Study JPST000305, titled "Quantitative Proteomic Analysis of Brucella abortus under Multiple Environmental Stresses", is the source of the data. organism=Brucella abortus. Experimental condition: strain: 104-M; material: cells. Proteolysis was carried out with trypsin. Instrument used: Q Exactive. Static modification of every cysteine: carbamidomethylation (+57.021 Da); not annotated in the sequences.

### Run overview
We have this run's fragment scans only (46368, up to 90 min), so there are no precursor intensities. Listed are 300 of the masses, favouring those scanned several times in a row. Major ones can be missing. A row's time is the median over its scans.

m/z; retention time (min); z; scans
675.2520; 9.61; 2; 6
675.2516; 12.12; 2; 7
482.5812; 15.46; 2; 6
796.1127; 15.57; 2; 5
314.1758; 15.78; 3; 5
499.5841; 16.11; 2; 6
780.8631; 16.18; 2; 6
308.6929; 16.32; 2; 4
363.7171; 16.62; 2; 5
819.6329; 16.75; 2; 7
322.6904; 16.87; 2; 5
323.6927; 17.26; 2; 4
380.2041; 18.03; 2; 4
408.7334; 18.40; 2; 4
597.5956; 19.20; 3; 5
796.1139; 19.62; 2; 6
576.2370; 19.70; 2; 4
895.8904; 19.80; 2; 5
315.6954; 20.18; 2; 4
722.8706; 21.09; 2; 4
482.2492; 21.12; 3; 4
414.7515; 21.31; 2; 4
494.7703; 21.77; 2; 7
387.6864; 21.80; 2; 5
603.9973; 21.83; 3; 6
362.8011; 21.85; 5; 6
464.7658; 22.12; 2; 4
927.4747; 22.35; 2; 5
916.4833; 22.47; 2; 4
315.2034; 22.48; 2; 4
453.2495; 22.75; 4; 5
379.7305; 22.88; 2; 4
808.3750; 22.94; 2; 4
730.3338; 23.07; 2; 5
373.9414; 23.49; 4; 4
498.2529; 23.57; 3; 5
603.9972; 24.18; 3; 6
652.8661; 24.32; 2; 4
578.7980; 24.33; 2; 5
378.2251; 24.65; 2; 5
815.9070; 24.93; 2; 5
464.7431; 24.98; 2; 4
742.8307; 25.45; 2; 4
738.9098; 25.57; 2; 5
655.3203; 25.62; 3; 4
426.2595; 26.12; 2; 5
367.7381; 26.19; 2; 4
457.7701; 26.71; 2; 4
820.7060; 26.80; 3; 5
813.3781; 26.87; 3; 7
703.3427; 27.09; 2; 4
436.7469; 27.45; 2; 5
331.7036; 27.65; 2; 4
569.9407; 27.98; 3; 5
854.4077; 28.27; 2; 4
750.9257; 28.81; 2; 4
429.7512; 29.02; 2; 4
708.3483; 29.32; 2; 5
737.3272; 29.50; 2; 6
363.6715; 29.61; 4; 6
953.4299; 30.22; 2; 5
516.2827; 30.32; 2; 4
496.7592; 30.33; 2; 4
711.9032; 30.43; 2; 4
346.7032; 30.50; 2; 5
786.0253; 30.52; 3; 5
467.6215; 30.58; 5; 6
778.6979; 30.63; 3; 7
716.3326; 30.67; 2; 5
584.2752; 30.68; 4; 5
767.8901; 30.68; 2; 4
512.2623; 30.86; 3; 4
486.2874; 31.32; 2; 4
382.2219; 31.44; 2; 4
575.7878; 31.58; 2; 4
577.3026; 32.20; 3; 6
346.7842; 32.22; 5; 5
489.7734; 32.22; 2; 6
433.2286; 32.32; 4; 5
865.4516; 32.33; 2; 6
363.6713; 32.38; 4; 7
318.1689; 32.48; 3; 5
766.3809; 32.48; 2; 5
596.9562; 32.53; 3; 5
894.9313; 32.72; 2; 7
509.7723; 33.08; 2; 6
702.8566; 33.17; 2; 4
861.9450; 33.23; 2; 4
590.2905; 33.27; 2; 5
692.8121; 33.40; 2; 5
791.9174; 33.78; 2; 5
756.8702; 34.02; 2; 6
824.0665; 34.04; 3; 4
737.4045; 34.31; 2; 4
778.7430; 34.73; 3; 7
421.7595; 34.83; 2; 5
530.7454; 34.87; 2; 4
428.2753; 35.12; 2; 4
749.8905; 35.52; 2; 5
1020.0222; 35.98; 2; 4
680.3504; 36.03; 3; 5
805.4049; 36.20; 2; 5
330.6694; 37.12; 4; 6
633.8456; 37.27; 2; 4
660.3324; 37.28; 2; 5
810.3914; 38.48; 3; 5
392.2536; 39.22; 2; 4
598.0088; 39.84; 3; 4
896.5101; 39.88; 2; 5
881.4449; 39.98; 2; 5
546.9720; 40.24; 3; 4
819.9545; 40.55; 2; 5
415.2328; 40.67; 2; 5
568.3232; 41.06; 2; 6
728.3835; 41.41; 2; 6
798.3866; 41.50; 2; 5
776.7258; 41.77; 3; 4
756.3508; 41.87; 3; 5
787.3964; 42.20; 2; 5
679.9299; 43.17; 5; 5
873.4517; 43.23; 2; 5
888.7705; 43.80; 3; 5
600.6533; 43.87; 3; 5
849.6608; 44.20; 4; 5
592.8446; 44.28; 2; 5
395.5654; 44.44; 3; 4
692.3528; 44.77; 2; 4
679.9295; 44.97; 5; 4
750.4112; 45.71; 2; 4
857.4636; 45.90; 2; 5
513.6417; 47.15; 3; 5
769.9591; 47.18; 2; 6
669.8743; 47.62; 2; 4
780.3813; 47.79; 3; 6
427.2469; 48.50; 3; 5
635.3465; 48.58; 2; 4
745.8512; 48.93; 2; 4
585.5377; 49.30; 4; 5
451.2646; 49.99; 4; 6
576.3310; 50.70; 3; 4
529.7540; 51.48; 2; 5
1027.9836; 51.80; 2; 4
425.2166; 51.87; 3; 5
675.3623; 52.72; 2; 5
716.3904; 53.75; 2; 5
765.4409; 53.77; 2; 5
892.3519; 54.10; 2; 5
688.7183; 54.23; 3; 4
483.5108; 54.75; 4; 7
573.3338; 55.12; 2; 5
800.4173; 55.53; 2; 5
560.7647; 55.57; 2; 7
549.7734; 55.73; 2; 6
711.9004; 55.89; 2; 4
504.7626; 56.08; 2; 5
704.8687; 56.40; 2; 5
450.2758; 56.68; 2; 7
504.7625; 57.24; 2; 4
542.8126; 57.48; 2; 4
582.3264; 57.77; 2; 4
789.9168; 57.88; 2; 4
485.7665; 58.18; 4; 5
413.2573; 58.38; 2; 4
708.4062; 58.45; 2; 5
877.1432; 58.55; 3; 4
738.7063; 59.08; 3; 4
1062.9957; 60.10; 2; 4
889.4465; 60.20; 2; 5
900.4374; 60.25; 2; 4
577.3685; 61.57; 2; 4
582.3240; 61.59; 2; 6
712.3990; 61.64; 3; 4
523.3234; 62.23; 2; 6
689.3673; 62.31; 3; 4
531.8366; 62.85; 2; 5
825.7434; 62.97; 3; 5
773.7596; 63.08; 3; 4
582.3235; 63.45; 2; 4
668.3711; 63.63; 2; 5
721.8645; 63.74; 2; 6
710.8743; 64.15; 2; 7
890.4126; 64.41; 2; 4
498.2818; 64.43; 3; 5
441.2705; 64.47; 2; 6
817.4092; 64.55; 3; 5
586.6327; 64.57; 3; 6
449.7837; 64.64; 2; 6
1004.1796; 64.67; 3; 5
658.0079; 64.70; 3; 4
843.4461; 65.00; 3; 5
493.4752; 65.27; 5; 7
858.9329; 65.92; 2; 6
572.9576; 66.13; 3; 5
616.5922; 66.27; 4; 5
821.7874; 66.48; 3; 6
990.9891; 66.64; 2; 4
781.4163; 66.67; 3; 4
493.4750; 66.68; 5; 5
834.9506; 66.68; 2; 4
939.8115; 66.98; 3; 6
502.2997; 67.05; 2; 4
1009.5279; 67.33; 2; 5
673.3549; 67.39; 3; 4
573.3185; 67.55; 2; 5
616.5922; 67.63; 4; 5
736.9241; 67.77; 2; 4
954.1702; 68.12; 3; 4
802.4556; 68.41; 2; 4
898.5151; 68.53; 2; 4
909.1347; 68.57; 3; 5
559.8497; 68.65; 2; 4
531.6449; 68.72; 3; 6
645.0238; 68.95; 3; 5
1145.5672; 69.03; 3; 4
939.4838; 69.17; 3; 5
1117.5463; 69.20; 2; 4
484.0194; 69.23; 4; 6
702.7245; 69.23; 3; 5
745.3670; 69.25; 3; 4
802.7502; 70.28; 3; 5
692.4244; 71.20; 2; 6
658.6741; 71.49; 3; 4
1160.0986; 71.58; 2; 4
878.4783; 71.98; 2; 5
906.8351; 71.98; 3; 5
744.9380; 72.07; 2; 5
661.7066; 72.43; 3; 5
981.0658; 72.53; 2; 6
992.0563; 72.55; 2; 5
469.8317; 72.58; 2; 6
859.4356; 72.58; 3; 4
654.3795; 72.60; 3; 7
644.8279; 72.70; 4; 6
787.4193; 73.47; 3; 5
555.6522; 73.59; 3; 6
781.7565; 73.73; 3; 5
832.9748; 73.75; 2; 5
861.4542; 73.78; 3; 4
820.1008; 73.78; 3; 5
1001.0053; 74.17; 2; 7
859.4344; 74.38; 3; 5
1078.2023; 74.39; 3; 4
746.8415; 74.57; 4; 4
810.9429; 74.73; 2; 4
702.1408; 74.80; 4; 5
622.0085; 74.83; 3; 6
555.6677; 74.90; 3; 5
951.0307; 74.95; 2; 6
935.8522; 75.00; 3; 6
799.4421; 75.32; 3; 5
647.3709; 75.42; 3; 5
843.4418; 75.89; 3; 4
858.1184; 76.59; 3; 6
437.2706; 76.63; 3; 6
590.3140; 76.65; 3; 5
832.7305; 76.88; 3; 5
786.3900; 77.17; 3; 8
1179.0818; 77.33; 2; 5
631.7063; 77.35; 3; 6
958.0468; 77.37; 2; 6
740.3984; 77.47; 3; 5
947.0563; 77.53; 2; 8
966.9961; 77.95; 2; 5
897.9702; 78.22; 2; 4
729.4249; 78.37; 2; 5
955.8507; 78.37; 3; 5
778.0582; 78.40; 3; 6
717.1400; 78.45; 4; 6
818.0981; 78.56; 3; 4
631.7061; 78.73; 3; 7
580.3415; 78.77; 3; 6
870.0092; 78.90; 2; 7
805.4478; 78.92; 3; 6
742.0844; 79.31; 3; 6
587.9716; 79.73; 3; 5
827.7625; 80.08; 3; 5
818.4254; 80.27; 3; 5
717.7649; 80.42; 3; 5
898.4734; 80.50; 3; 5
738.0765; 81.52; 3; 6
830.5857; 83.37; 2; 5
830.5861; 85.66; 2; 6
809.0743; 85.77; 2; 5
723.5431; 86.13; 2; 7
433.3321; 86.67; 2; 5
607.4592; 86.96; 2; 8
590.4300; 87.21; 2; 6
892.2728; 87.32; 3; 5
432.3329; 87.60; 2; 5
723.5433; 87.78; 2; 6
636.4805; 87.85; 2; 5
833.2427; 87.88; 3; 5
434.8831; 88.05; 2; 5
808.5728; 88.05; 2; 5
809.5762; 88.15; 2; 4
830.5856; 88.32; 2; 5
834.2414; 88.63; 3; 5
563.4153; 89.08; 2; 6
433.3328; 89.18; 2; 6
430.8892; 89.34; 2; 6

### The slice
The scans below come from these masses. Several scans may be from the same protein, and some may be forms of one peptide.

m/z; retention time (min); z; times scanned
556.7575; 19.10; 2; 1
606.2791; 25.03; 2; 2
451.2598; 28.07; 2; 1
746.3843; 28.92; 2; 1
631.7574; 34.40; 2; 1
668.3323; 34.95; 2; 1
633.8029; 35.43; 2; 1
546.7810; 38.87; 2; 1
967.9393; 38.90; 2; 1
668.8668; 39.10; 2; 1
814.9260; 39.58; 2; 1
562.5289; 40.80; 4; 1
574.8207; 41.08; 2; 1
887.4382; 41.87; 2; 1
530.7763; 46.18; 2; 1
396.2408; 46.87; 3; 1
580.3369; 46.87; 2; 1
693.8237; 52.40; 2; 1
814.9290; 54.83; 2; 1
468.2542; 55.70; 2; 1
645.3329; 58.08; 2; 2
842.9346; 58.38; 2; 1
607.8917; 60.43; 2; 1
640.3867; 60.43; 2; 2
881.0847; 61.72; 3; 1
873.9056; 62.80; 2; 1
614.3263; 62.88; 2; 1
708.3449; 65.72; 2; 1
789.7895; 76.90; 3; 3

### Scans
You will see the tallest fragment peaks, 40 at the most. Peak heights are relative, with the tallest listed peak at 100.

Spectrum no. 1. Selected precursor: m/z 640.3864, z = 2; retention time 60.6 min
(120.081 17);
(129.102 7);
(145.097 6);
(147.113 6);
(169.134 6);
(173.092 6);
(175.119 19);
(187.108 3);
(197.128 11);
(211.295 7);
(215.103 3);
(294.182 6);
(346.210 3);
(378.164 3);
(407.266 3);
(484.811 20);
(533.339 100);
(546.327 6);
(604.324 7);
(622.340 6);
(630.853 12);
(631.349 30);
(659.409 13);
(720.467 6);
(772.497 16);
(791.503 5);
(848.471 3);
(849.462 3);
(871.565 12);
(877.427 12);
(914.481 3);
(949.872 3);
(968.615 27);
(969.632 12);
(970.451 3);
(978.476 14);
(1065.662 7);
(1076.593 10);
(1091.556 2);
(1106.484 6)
Suggested sequence: VDPPVLLSLAQK, 0.99
Source protein: GTPase Era (era, Q57E79)
Interpreted peaks: {"y1-H2O": 129.102, "y1": 147.113, "int PV-CO": 169.134, "a2": 187.108, "int PV": 197.128, "b2": 215.103, "int PPV": 294.182, "y3": 346.210, "int PPVL": 407.266, "y9(2+)": 484.811, "y10(2+)": 533.339, "y5": 546.327, "y6": 659.409, "y7": 772.497, "y8": 871.565, "y9": 968.615, "y10": 1065.662}

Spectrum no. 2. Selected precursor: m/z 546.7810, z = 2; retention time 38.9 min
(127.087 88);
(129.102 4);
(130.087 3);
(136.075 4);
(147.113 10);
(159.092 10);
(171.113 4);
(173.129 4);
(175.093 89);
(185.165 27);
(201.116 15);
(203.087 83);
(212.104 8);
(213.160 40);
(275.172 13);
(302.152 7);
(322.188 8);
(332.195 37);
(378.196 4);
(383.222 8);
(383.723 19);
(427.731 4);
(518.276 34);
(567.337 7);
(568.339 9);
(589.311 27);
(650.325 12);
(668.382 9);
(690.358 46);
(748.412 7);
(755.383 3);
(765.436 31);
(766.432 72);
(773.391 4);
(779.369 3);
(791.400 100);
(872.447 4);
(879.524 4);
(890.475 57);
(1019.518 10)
Suggested sequence: AMVTTAWGGAK, 0.99
Source protein: GTPase Era (era, Q57E79)
Interpreted peaks: {"y1-H2O": 129.102, "y1-NH3": 130.087, "y1": 147.113, "immonium W": 159.092, "a2": 175.093, "b2": 203.087, "y3": 275.172, "b3": 302.152, "y4": 332.195, "y5": 518.276, "y6": 589.311, "y7": 690.358, "y8-H2O": 773.391, "y8": 791.400, "y9": 890.475}

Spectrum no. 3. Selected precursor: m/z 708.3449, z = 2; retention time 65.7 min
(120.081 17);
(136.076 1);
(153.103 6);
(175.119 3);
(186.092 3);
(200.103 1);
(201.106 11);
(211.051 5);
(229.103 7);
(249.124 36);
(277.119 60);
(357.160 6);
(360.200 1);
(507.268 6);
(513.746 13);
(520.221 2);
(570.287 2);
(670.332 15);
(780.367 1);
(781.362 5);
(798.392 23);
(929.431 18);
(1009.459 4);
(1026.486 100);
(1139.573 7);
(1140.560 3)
Suggested sequence: FEIPMQYFNAR, 0.99
Source protein: Glycosyl transferase WboA (wboA, Q57DE6)
Interpreted peaks: {"immonium F": 120.081, "immonium Y": 136.076, "y1": 175.119, "int PM-CO": 201.106, "int PM": 229.103, "a2": 249.124, "b2": 277.119, "int PMQ": 357.160, "y3": 360.200, "y4": 507.268, "y8(2+)": 513.746, "int PMQY": 520.221, "y9(2+)": 570.287, "y5": 670.332, "y6-NH3": 781.362, "y6": 798.392, "y7": 929.431, "y8-NH3": 1009.459, "y8": 1026.486, "y9": 1139.573}

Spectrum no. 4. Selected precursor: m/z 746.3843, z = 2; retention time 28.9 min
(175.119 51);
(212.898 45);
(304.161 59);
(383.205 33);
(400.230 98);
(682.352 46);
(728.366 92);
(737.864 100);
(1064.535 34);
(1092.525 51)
Suggested sequence: RAEASTVTFEPGAR, 0.60; alternatively anything else, 0.40
Source protein: Cupin type-2 domain-containing protein (BruAb2_0756, Q577M6), if the peptide is right
Interpreted peaks: {"y1": 175.119, "y4-NH3": 383.205, "y4": 400.230, "p-NH3(2+)": 737.864, "y10": 1064.535, "b10": 1092.525}

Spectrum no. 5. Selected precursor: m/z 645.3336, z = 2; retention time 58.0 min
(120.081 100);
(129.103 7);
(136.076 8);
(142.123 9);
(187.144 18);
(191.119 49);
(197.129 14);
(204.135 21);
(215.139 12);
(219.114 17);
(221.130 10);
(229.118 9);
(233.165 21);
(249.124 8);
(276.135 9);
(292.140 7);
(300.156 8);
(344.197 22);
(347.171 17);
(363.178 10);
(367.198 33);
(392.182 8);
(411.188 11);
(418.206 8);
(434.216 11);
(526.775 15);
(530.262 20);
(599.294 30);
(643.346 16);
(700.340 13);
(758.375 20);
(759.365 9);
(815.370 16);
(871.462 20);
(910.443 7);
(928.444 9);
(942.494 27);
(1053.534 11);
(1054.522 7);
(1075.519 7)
Suggested sequence: AFQALDLYYGK selected as M+1, 0.99
Source protein: Glycosyl transferase WboA (wboA, Q57DE6)
Interpreted peaks: {"immonium F": 120.081, "y1-H2O": 129.103, "immonium Y": 136.076, "a2": 191.119, "y2": 204.135, "b2": 219.114, "int LD": 229.118, "int FQ": 276.135, "int ALD": 300.156, "b3": 347.171, "y3": 367.198, "int DLY": 392.182, "b4": 418.206, "y9-H2O(2+)": 526.775, "y4": 530.262, "y5": 643.346, "y6": 758.375, "y7": 871.462, "y8": 942.494, "y9-NH3": 1053.534}

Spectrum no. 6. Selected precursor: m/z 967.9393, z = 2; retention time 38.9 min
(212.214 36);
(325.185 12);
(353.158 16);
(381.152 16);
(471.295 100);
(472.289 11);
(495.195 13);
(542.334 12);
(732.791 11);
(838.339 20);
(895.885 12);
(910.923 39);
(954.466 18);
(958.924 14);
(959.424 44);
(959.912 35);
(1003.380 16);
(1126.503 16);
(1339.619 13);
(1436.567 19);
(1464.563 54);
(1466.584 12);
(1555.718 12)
Suggested sequence: no reliable match

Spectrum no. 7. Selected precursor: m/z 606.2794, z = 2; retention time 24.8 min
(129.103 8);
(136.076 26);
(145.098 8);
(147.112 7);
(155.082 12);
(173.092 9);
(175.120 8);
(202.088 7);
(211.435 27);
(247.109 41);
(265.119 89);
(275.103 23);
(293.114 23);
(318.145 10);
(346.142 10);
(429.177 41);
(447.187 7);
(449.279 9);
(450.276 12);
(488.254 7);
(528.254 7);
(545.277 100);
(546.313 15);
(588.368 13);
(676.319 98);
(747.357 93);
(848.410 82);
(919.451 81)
Suggested sequence: EYATAMGNAAGR, 0.99
Source protein: MaoC-related protein (BruAb1_1527, Q57BX9)
Interpreted peaks: {"immonium Y": 136.076, "int AT-CO": 145.098, "int AT-H2O": 155.082, "int AT": 173.092, "y1": 175.120, "a2": 265.119, "b2-H2O": 275.103, "b2": 293.114, "b3-H2O": 346.142, "b4-H2O": 447.187, "y5": 488.254, "y6-NH3": 528.254, "y6": 545.277, "y7": 676.319, "y8": 747.357, "y9": 848.410, "y10": 919.451}

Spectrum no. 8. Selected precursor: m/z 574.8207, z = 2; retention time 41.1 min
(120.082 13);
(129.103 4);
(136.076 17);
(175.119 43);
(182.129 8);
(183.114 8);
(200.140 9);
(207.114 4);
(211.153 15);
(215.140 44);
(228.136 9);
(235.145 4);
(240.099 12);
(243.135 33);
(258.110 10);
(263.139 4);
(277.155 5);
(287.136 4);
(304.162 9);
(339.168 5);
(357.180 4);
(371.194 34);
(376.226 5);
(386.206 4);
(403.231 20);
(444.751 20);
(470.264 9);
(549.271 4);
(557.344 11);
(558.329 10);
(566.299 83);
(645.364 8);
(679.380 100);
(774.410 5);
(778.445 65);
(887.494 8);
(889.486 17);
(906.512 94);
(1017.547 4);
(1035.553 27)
Suggested sequence: IEQVIYVER, 0.99
Source protein: GTPase Era (era, Q57E79)
Interpreted peaks: {"immonium Y": 136.076, "y1": 175.119, "int QV-CO": 200.140, "a2": 215.140, "int QV": 228.136, "int YV-CO": 235.145, "int EQ-H2O": 240.099, "b2": 243.135, "int EQ": 258.110, "int YV": 263.139, "int IY": 277.155, "y2-NH3": 287.136, "y2": 304.162, "int EQV-H2O": 339.168, "int EQV": 357.180, "b3": 371.194, "int VIY": 376.226, "y3-NH3": 386.206, "y3": 403.231, "y7-H2O(2+)": 444.751, "b4": 470.264, "y4-NH3": 549.271, "y4": 566.299, "y5": 679.380, "y6": 778.445, "y7-NH3": 889.486, "y7": 906.512, "y8-H2O": 1017.547, "y8": 1035.553}

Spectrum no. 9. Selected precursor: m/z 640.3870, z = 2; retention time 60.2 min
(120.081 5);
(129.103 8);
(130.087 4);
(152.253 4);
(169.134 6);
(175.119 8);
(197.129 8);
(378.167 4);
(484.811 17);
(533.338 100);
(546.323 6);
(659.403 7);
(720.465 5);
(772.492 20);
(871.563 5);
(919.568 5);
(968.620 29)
Same precursor as scan 1 and at about the same time. The peaks in common include scan 1's y5, y6, y7, y8, y9, y9(2+) and y10(2+).
Suggested sequence: VDPPVLLSLAQK, 0.99
Source protein: GTPase Era (era, Q57E79)
Interpreted peaks: {"y1-H2O": 129.103, "y1-NH3": 130.087, "int PV-CO": 169.134, "int PV": 197.129, "y9(2+)": 484.811, "y10(2+)": 533.338, "y5": 546.323, "y6": 659.403, "y7": 772.492, "y8": 871.563, "y9": 968.620}

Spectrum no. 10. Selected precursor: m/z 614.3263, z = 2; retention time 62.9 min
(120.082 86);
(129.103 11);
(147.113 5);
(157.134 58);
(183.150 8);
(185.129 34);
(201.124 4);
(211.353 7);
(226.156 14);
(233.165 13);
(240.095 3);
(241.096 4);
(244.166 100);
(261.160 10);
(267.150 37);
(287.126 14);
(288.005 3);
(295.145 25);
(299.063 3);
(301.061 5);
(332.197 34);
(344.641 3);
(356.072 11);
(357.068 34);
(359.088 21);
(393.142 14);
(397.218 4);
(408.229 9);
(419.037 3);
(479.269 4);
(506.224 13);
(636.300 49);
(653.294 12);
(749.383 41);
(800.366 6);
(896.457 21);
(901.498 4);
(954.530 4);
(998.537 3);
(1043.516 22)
Suggested sequence: AIFFIGGYDPK, 0.99
Source protein: Lipase (BruAb2_0923, Q576X5)
Interpreted peaks: {"immonium F": 120.082, "y1-H2O": 129.103, "y1": 147.113, "a2": 157.134, "b2": 185.129, "y2-H2O": 226.156, "int IF-CO": 233.165, "y2": 244.166, "int IF": 261.160, "int FF-CO": 267.150, "int FF": 295.145, "b3": 332.197, "int GGYD": 393.142, "int IFF": 408.229, "b4": 479.269, "y6": 636.300, "y7": 749.383, "y8": 896.457, "y9": 1043.516}

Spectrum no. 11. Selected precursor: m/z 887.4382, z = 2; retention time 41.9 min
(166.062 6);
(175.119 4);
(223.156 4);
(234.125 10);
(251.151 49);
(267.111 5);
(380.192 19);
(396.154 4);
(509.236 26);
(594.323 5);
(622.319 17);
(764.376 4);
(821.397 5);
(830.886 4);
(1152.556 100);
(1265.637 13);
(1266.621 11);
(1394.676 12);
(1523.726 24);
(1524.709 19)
Suggested sequence: LHEELPYASTVETER, 0.99
Source protein: GTPase Era (era, Q57E79)
Interpreted peaks: {"y1": 175.119, "a2": 223.156, "b2": 251.151, "int HE": 267.111, "b3": 380.192, "int HEE": 396.154, "b4": 509.236, "a5": 594.323, "b5": 622.319, "y7": 821.397, "y14(2+)": 830.886, "y10": 1152.556, "y11": 1265.637, "y12": 1394.676, "y13": 1523.726}

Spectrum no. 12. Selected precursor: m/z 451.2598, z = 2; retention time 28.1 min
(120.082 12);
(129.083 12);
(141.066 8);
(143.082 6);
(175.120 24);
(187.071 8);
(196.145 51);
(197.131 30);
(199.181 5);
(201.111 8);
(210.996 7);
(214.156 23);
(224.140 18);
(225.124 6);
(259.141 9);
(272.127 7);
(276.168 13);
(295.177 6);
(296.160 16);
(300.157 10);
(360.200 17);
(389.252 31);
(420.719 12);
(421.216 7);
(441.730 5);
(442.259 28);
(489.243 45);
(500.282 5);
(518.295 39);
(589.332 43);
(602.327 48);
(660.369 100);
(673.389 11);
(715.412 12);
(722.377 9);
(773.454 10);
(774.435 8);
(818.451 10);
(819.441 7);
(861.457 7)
Suggested sequence: QLAAEITR, 0.99
Source protein: GTPase Era (era, Q57E79)
Interpreted peaks: {"int AA": 143.082, "y1": 175.120, "a2": 214.156, "b2-H2O": 224.140, "b2-NH3": 225.124, "y2-NH3": 259.141, "int AAE": 272.127, "y2": 276.168, "b3-H2O": 295.177, "b3-NH3": 296.160, "y3": 389.252, "p-H2O(2+)": 442.259, "y4-H2O": 500.282, "y4": 518.295, "y5": 589.332, "y6": 660.369, "y7": 773.454}

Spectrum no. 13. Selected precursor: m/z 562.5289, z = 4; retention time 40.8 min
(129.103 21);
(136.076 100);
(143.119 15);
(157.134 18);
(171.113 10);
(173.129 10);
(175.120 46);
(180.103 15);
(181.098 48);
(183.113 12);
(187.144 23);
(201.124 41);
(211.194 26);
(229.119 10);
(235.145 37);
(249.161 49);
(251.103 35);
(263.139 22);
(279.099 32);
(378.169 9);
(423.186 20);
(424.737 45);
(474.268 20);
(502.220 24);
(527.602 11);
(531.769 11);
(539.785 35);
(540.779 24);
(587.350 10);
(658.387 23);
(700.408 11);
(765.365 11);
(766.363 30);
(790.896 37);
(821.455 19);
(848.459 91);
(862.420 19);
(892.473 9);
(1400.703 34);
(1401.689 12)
Suggested sequence: not identified

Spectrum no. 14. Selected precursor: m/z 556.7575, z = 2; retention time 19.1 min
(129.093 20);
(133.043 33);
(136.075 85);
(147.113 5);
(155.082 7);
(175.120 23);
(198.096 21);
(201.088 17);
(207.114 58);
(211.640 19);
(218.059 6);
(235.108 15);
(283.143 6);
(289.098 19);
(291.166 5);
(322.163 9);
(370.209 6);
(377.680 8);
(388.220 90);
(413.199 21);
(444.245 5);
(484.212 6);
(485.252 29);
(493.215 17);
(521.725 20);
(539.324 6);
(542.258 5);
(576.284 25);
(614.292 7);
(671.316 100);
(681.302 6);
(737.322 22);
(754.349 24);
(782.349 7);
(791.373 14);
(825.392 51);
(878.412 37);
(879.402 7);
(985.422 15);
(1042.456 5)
Suggested sequence: AYSSQGMPGSK, 0.99
Source protein: Hypothetical membrane protein (BruAb1_1326, Q57CH4)
Interpreted peaks: {"immonium Y": 136.075, "y1": 147.113, "a2": 207.114, "b2": 235.108, "y3": 291.166, "y4-H2O": 370.209, "y4": 388.220, "y6": 576.284, "y8": 791.373, "y9": 878.412}

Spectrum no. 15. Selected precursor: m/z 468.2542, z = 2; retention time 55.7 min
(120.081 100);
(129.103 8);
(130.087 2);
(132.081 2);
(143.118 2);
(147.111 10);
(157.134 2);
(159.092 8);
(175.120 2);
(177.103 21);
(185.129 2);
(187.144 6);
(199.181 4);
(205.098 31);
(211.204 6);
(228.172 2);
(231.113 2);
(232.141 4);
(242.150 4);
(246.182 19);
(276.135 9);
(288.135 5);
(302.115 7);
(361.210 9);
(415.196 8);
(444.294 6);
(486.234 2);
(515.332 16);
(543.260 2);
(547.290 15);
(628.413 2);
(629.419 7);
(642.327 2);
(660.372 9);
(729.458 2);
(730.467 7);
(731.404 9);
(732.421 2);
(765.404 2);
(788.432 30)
Suggested sequence: FGALWDVK, 0.99
Source protein: Lipase (BruAb2_0923, Q576X5)
Interpreted peaks: {"immonium F": 120.081, "y1-H2O": 129.103, "y1-NH3": 130.087, "y1": 147.111, "int AL-CO": 157.134, "immonium W": 159.092, "a2": 177.103, "int AL": 185.129, "b2": 205.098, "y2-H2O": 228.172, "int GAL": 242.150, "y2": 246.182, "b3": 276.135, "int WD": 302.115, "y3": 361.210, "int LWD": 415.196, "int ALWD": 486.234, "y4": 547.290, "y5": 660.372, "y6": 731.404, "y7": 788.432}

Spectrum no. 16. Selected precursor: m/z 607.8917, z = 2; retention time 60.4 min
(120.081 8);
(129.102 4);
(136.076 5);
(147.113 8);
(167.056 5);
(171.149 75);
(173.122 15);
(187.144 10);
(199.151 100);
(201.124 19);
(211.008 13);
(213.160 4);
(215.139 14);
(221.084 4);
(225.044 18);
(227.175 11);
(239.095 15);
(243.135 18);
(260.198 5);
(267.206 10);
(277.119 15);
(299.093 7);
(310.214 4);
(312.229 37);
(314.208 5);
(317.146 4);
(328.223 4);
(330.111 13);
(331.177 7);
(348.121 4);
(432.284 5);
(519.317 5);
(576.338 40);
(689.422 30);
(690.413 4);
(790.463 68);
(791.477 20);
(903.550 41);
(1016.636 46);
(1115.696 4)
Suggested sequence: VVLLTLGSTALK, 0.99
Source protein: Lipase (BruAb2_0923, Q576X5)
Interpreted peaks: {"y1-H2O": 129.102, "y1": 147.113, "a2": 171.149, "int LT-CO": 187.144, "int VL": 213.160, "int LT": 215.139, "int LL": 227.175, "y2": 260.198, "int LLT-H2O": 310.214, "b3": 312.229, "y3-NH3": 314.208, "int GSTA": 317.146, "int LLT": 328.223, "y4": 432.284, "y5": 519.317, "y6": 576.338, "y7": 689.422, "y8": 790.463, "y9": 903.550, "y10": 1016.636, "y11": 1115.696}

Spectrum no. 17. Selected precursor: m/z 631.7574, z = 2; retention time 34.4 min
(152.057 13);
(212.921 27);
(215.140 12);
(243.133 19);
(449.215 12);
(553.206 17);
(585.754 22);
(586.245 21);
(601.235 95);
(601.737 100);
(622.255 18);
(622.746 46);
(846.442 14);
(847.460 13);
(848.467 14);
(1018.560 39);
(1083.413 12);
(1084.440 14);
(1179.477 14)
Suggested sequence: unassigned

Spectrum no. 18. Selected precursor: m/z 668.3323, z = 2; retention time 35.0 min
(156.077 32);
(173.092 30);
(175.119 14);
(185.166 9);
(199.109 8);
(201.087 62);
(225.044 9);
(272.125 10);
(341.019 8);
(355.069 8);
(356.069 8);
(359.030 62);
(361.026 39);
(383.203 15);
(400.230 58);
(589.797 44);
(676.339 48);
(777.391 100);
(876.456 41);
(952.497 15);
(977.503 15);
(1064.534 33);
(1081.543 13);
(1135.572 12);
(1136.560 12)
Suggested sequence: AEASTVTFEPGAR, 0.99
Source protein: Cupin type-2 domain-containing protein (BruAb2_0756, Q577M6)
Interpreted peaks: {"a2": 173.092, "y1": 175.119, "b2": 201.087, "b3": 272.125, "y4-NH3": 383.203, "y4": 400.230, "y6": 676.339, "y7": 777.391, "y8": 876.456, "y9": 977.503, "y10": 1064.534, "y11": 1135.572}

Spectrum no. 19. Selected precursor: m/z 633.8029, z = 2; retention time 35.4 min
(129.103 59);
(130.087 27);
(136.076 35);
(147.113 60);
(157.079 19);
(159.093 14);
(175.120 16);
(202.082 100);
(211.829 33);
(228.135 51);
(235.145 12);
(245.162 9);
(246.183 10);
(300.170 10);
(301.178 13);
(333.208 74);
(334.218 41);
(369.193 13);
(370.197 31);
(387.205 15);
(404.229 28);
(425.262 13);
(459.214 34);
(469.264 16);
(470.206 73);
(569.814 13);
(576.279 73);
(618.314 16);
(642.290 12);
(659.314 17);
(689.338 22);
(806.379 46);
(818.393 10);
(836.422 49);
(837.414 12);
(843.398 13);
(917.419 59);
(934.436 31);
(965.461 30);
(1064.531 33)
Suggested sequence: SNVEFAGEVADK selected as M+1, 0.90
Source protein: Glycosyl transferase WboA (wboA, Q57DE6)
Interpreted peaks: {"y1-H2O": 129.103, "y1-NH3": 130.087, "y1": 147.113, "b2": 202.082, "y6": 618.314, "y7": 689.338, "y8-H2O": 818.393, "y8": 836.422, "y9": 965.461, "y10": 1064.531}

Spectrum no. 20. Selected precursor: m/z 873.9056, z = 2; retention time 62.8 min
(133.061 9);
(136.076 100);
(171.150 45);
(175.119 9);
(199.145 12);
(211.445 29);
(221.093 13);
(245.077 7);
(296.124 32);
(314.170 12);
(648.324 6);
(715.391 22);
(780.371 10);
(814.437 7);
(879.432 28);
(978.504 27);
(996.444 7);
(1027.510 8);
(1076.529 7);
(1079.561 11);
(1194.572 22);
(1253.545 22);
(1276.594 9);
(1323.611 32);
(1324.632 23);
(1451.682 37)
Suggested sequence: VVDWLEHVTDEQYGG, 0.99
Source protein: Cupin type-2 domain-containing protein (BruAb2_0756, Q577M6)
Interpreted peaks: {"y2": 133.061, "immonium Y": 136.076, "a2": 171.150, "b2": 199.145, "int YG": 221.093, "int DE": 245.077, "y3": 296.124, "b3": 314.170, "b7": 879.432, "b8": 978.504, "b9": 1079.561, "b10": 1194.572, "b11": 1323.611, "b12": 1451.682}

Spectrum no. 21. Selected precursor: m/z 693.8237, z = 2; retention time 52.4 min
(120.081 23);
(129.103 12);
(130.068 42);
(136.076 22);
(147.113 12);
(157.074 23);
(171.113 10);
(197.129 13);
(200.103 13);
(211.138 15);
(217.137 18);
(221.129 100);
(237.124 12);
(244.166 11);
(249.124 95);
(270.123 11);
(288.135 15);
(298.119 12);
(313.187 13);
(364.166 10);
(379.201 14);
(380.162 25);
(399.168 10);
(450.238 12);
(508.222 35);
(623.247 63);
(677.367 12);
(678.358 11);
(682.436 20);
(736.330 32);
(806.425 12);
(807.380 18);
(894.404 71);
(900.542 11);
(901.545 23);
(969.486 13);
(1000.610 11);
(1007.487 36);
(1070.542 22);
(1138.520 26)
Suggested sequence: TFMISALN[Deamidated]GSGCK, 0.99
Source protein: GTPase Era (era, Q57E79)
Interpreted peaks: {"immonium F": 120.081, "y1-H2O": 129.103, "y1": 147.113, "a2": 221.129, "b2": 249.124, "y3": 364.166, "b3": 380.162, "y5": 508.222, "y6": 623.247, "y7": 736.330, "y8": 807.380, "y9": 894.404, "y10": 1007.487, "y11": 1138.520}

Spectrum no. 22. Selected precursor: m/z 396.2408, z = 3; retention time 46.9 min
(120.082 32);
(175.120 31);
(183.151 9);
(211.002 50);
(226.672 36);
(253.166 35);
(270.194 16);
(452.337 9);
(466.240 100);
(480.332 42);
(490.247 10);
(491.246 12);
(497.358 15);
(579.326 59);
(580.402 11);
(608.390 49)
Suggested sequence: LRPLQIGSFR, 0.99
Source protein: Hypothetical membrane protein (BruAb1_1326, Q57CH4)
Interpreted peaks: {"immonium F": 120.082, "y1": 175.120, "b2-NH3": 253.166, "b2": 270.194, "a4": 452.337, "y4": 466.240, "b4": 480.332, "y5": 579.326, "b5": 608.390}

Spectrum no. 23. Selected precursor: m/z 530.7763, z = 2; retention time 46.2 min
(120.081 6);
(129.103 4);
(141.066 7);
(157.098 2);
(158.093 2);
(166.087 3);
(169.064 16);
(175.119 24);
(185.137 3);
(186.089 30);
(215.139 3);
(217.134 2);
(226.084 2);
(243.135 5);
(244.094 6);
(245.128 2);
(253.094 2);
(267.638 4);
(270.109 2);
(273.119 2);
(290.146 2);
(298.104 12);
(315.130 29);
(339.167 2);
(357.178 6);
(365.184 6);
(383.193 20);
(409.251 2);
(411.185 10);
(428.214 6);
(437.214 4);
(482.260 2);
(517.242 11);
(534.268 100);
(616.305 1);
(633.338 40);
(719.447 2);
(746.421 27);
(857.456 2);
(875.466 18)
Suggested sequence: ANELVPFDR, 0.99
Source protein: GTPase Era (era, Q57E79)
Interpreted peaks: {"immonium F": 120.081, "a2": 158.093, "b2-NH3": 169.064, "y1": 175.119, "b2": 186.089, "int EL-CO": 215.139, "int PF-CO": 217.134, "int NE-H2O": 226.084, "int EL": 243.135, "int NE": 244.094, "int PF": 245.128, "y4(2+)": 267.638, "y2-NH3": 273.119, "y2": 290.146, "b3-NH3": 298.104, "b3": 315.130, "int NEL-H2O": 339.167, "int NEL": 357.178, "b4-NH3": 411.185, "b4": 428.214, "y3": 437.214, "y4-NH3": 517.242, "y4": 534.268, "y5-NH3": 616.305, "y5": 633.338, "y6": 746.421, "y7-H2O": 857.456, "y7": 875.466}

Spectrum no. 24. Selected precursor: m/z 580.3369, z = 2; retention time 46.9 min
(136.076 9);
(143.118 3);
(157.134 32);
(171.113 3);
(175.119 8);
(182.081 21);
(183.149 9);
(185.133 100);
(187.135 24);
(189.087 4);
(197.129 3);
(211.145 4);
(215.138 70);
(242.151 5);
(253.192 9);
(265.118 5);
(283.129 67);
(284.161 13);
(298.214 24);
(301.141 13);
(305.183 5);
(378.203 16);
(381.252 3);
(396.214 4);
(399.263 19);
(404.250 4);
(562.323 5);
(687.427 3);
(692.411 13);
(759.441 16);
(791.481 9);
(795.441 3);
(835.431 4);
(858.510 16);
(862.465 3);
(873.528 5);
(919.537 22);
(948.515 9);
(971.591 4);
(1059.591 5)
Suggested sequence: STLVNQLVGTK, 0.75; alternatively anything else, 0.25
Source protein: GTPase Era (era, Q57E79), if the peptide is right
Interpreted peaks: {"b2": 189.087, "b3-H2O": 284.161, "y3": 305.183, "y4": 404.250, "y7": 759.441, "y8": 858.510, "y9": 971.591}

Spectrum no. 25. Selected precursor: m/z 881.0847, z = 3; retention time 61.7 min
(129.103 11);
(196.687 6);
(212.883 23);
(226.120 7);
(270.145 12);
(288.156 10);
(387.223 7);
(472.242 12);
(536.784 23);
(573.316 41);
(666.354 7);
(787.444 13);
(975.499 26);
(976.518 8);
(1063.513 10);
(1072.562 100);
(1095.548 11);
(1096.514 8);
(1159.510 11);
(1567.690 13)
Suggested sequence: SKPQPQYAYEDMEPGMTLPFGPR selected as M+2, 0.90
Source protein: MaoC-related protein (BruAb1_1527, Q57BX9)
Interpreted peaks: {"int PQ": 226.120, "y10(2+)": 536.784, "y5": 573.316, "b6": 666.354, "y7": 787.444, "y9": 975.499, "b9": 1063.513, "y10": 1072.562, "b13": 1567.690}

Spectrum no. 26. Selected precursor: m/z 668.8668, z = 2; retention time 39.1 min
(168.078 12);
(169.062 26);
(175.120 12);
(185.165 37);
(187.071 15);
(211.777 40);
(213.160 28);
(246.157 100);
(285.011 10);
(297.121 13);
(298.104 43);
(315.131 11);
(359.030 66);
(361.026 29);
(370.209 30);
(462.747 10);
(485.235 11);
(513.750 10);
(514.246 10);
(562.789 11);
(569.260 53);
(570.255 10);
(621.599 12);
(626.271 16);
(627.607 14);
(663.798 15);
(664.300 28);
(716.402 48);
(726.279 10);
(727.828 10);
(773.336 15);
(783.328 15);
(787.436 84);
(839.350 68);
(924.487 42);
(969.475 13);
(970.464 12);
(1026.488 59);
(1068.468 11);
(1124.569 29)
Suggested sequence: LVAEHALEIDAR, 0.99
Source protein: Transcriptional regulator, GntR family (BruAb2_0812, Q577H9)
Interpreted peaks: {"y1": 175.120, "a2": 185.165, "b2": 213.160, "y2": 246.157, "y8(2+)": 462.747, "y10(2+)": 562.789, "y6": 716.402, "y7": 787.436, "y8": 924.487, "y10": 1124.569}

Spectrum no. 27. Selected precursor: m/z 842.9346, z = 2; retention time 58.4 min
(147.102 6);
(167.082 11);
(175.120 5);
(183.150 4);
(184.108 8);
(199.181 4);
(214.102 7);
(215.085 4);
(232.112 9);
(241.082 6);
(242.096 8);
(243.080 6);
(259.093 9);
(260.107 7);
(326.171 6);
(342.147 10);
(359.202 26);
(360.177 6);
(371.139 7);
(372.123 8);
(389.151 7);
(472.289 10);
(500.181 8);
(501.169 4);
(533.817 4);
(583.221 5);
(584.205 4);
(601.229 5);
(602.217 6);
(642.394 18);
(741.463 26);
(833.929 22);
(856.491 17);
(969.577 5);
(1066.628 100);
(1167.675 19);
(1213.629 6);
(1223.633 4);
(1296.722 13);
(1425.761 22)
Suggested sequence: QMEETPIDVGLLPSR, 0.99
Source protein: Glycosyl transferase WboA (wboA, Q57DE6)
Interpreted peaks: {"y1": 175.120, "a2": 232.112, "int EE-H2O": 241.082, "b2-H2O": 242.096, "b2-NH3": 243.080, "int EE": 259.093, "b2": 260.107, "int PID": 326.171, "y3": 359.202, "b3-H2O": 371.139, "b3-NH3": 372.123, "b3": 389.151, "y4": 472.289, "b4-H2O": 500.181, "b4-NH3": 501.169, "y10(2+)": 533.817, "b5-H2O": 601.229, "b5-NH3": 602.217, "y6": 642.394, "y7": 741.463, "p-H2O(2+)": 833.929, "y8": 856.491, "y9": 969.577, "y10": 1066.628, "y11": 1167.675, "y12": 1296.722, "y13": 1425.761}

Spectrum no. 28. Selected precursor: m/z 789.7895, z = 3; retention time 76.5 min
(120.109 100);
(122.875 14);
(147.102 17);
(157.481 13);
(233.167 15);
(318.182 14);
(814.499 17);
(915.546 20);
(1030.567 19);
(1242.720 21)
Suggested sequence: GIFIEGPAQIVLVDTPGIFRPK, 0.60; alternatively anything else, 0.40
Source protein: GTPase Era (era, Q57E79), if the peptide is right
Interpreted peaks: {"b3": 318.182, "y7": 814.499, "y8": 915.546, "y9": 1030.567, "y11": 1242.720}

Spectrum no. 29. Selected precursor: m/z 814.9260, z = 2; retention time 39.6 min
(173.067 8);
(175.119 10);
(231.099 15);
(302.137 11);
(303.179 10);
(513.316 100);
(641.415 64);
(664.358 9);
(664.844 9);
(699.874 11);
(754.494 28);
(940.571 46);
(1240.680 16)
Suggested sequence: TEASGNEWIKPIQR, 0.99
Source protein: Transcriptional regulator, GntR family (BruAb2_0812, Q577H9)
Interpreted peaks: {"y1": 175.119, "b2": 231.099, "b3": 302.137, "y2": 303.179, "y4": 513.316, "y5": 641.415, "y11(2+)": 664.358, "y12(2+)": 699.874, "y6": 754.494, "y7": 940.571, "y10": 1240.680}

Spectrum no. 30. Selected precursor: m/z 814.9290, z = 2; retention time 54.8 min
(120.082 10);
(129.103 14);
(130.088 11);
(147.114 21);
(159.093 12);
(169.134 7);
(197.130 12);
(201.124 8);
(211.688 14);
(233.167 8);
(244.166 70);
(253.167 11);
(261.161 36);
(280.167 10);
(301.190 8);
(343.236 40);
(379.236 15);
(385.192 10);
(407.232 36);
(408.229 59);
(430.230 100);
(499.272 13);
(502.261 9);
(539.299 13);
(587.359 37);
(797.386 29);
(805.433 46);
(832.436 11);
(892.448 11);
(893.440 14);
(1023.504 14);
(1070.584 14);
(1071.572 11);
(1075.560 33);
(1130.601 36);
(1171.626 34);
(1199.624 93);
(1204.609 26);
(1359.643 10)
Suggested sequence: IRPGDVVWFEPGEK, 0.85; alternatively anything else, 0.15
Source protein: Cupin type-2 domain-containing protein (BruAb2_0756, Q577M6)
Interpreted peaks: {"immonium F": 120.082, "y1-H2O": 129.103, "y1-NH3": 130.088, "y1": 147.114, "immonium W": 159.093, "b2-NH3": 253.167, "y4": 430.230, "b5": 539.299, "b9": 1070.584, "a10": 1171.626, "b10": 1199.624, "y12": 1359.643}
Probably co-isolated: TPWIANLAMKPETR [z=2] - b3 385.192, y4 502.261, y7 832.436, y10 1130.601

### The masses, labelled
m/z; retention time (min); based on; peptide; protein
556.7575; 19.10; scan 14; AYSSQGMPGSK; Hypothetical membrane protein (Q57CH4)
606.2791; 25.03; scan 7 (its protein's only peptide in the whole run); EYATAMGNAAGR; MaoC-related protein (Q57BX9) (rests on one peptide)
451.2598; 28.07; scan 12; QLAAEITR; era
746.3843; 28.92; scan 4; RAEASTVTFEPGAR (uncertain); Cupin type-2 domain-containing protein (Q577M6), if the peptide is right
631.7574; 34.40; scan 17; unlabelled; -
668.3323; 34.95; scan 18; AEASTVTFEPGAR; Cupin type-2 domain-containing protein (Q577M6)
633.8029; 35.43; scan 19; SNVEFAGEVADK selected as M+1; wboA
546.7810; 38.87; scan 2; AMVTTAWGGAK; era
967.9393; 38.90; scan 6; unlabelled; -
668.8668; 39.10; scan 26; LVAEHALEIDAR; Transcriptional regulator, GntR family (Q577H9)
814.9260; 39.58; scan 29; TEASGNEWIKPIQR; Transcriptional regulator, GntR family (Q577H9)
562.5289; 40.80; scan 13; unlabelled; -
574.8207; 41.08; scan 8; IEQVIYVER; era
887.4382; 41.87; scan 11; LHEELPYASTVETER; era
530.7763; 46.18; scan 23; ANELVPFDR; era
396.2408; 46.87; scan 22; LRPLQIGSFR; Hypothetical membrane protein (Q57CH4)
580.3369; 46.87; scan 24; STLVNQLVGTK (uncertain); era, if the peptide is right
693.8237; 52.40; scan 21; TFMISALN[Deamidated]GSGCK; era
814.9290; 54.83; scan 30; IRPGDVVWFEPGEK; Cupin type-2 domain-containing protein (Q577M6)
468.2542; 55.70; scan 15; FGALWDVK; Lipase (Q576X5)
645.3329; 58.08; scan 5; AFQALDLYYGK selected as M+1; wboA
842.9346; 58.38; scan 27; QMEETPIDVGLLPSR; wboA
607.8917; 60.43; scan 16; VVLLTLGSTALK; Lipase (Q576X5)
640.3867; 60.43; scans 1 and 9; VDPPVLLSLAQK; era
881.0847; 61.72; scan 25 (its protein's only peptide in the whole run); SKPQPQYAYEDMEPGMTLPFGPR selected as M+2; MaoC-related protein (Q57BX9) (rests on one peptide)
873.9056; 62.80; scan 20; VVDWLEHVTDEQYGG; Cupin type-2 domain-containing protein (Q577M6)
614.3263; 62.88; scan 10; AIFFIGGYDPK; Lipase (Q576X5)
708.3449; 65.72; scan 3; FEIPMQYFNAR; wboA
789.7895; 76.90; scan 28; GIFIEGPAQIVLVDTPGIFRPK (uncertain); era, if the peptide is right

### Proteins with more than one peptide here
- Scans 1, 2, 8, 9, 11, 12, 21 and 23: 7 peptides of GTPase Era (era, Q57E79). These scans cover residues 87-97, 140-173, 202-209, 216-230 and 241-249 of its 311 residues. Scans 24 and 28 may belong here too.
- Scans 3, 5, 19 and 27: 4 peptides of Glycosyl transferase WboA (wboA, Q57DE6). These scans cover residues 232-242, 290-301, 351-361 and 372-386 of its 410 residues.
- Scans 7 and 25: 2 peptides of MaoC-related protein (BruAb1_1527, Q57BX9). These scans cover residues 2-24 and 152-163 of its 166 residues.
- Scans 10, 15 and 16: 3 peptides of Lipase (BruAb2_0923, Q576X5). These scans cover residues 9-19, 35-42 and 253-264 of its 391 residues.
- Scans 14 and 22: 2 peptides of Hypothetical membrane protein (BruAb1_1326, Q57CH4). These scans cover residues 109-119 and 184-193 of its 323 residues.
- Scans 18, 20 and 30: 3 peptides of Cupin type-2 domain-containing protein (BruAb2_0756, Q577M6). These scans cover residues 38-50, 81-94 and 118-132 of its 132 residues. Scan 4 may belong here too.
- Scans 26 and 29: 2 peptides of Transcriptional regulator, GntR family (BruAb2_0812, Q577H9). These scans cover residues 2-15 and 64-75 of its 225 residues.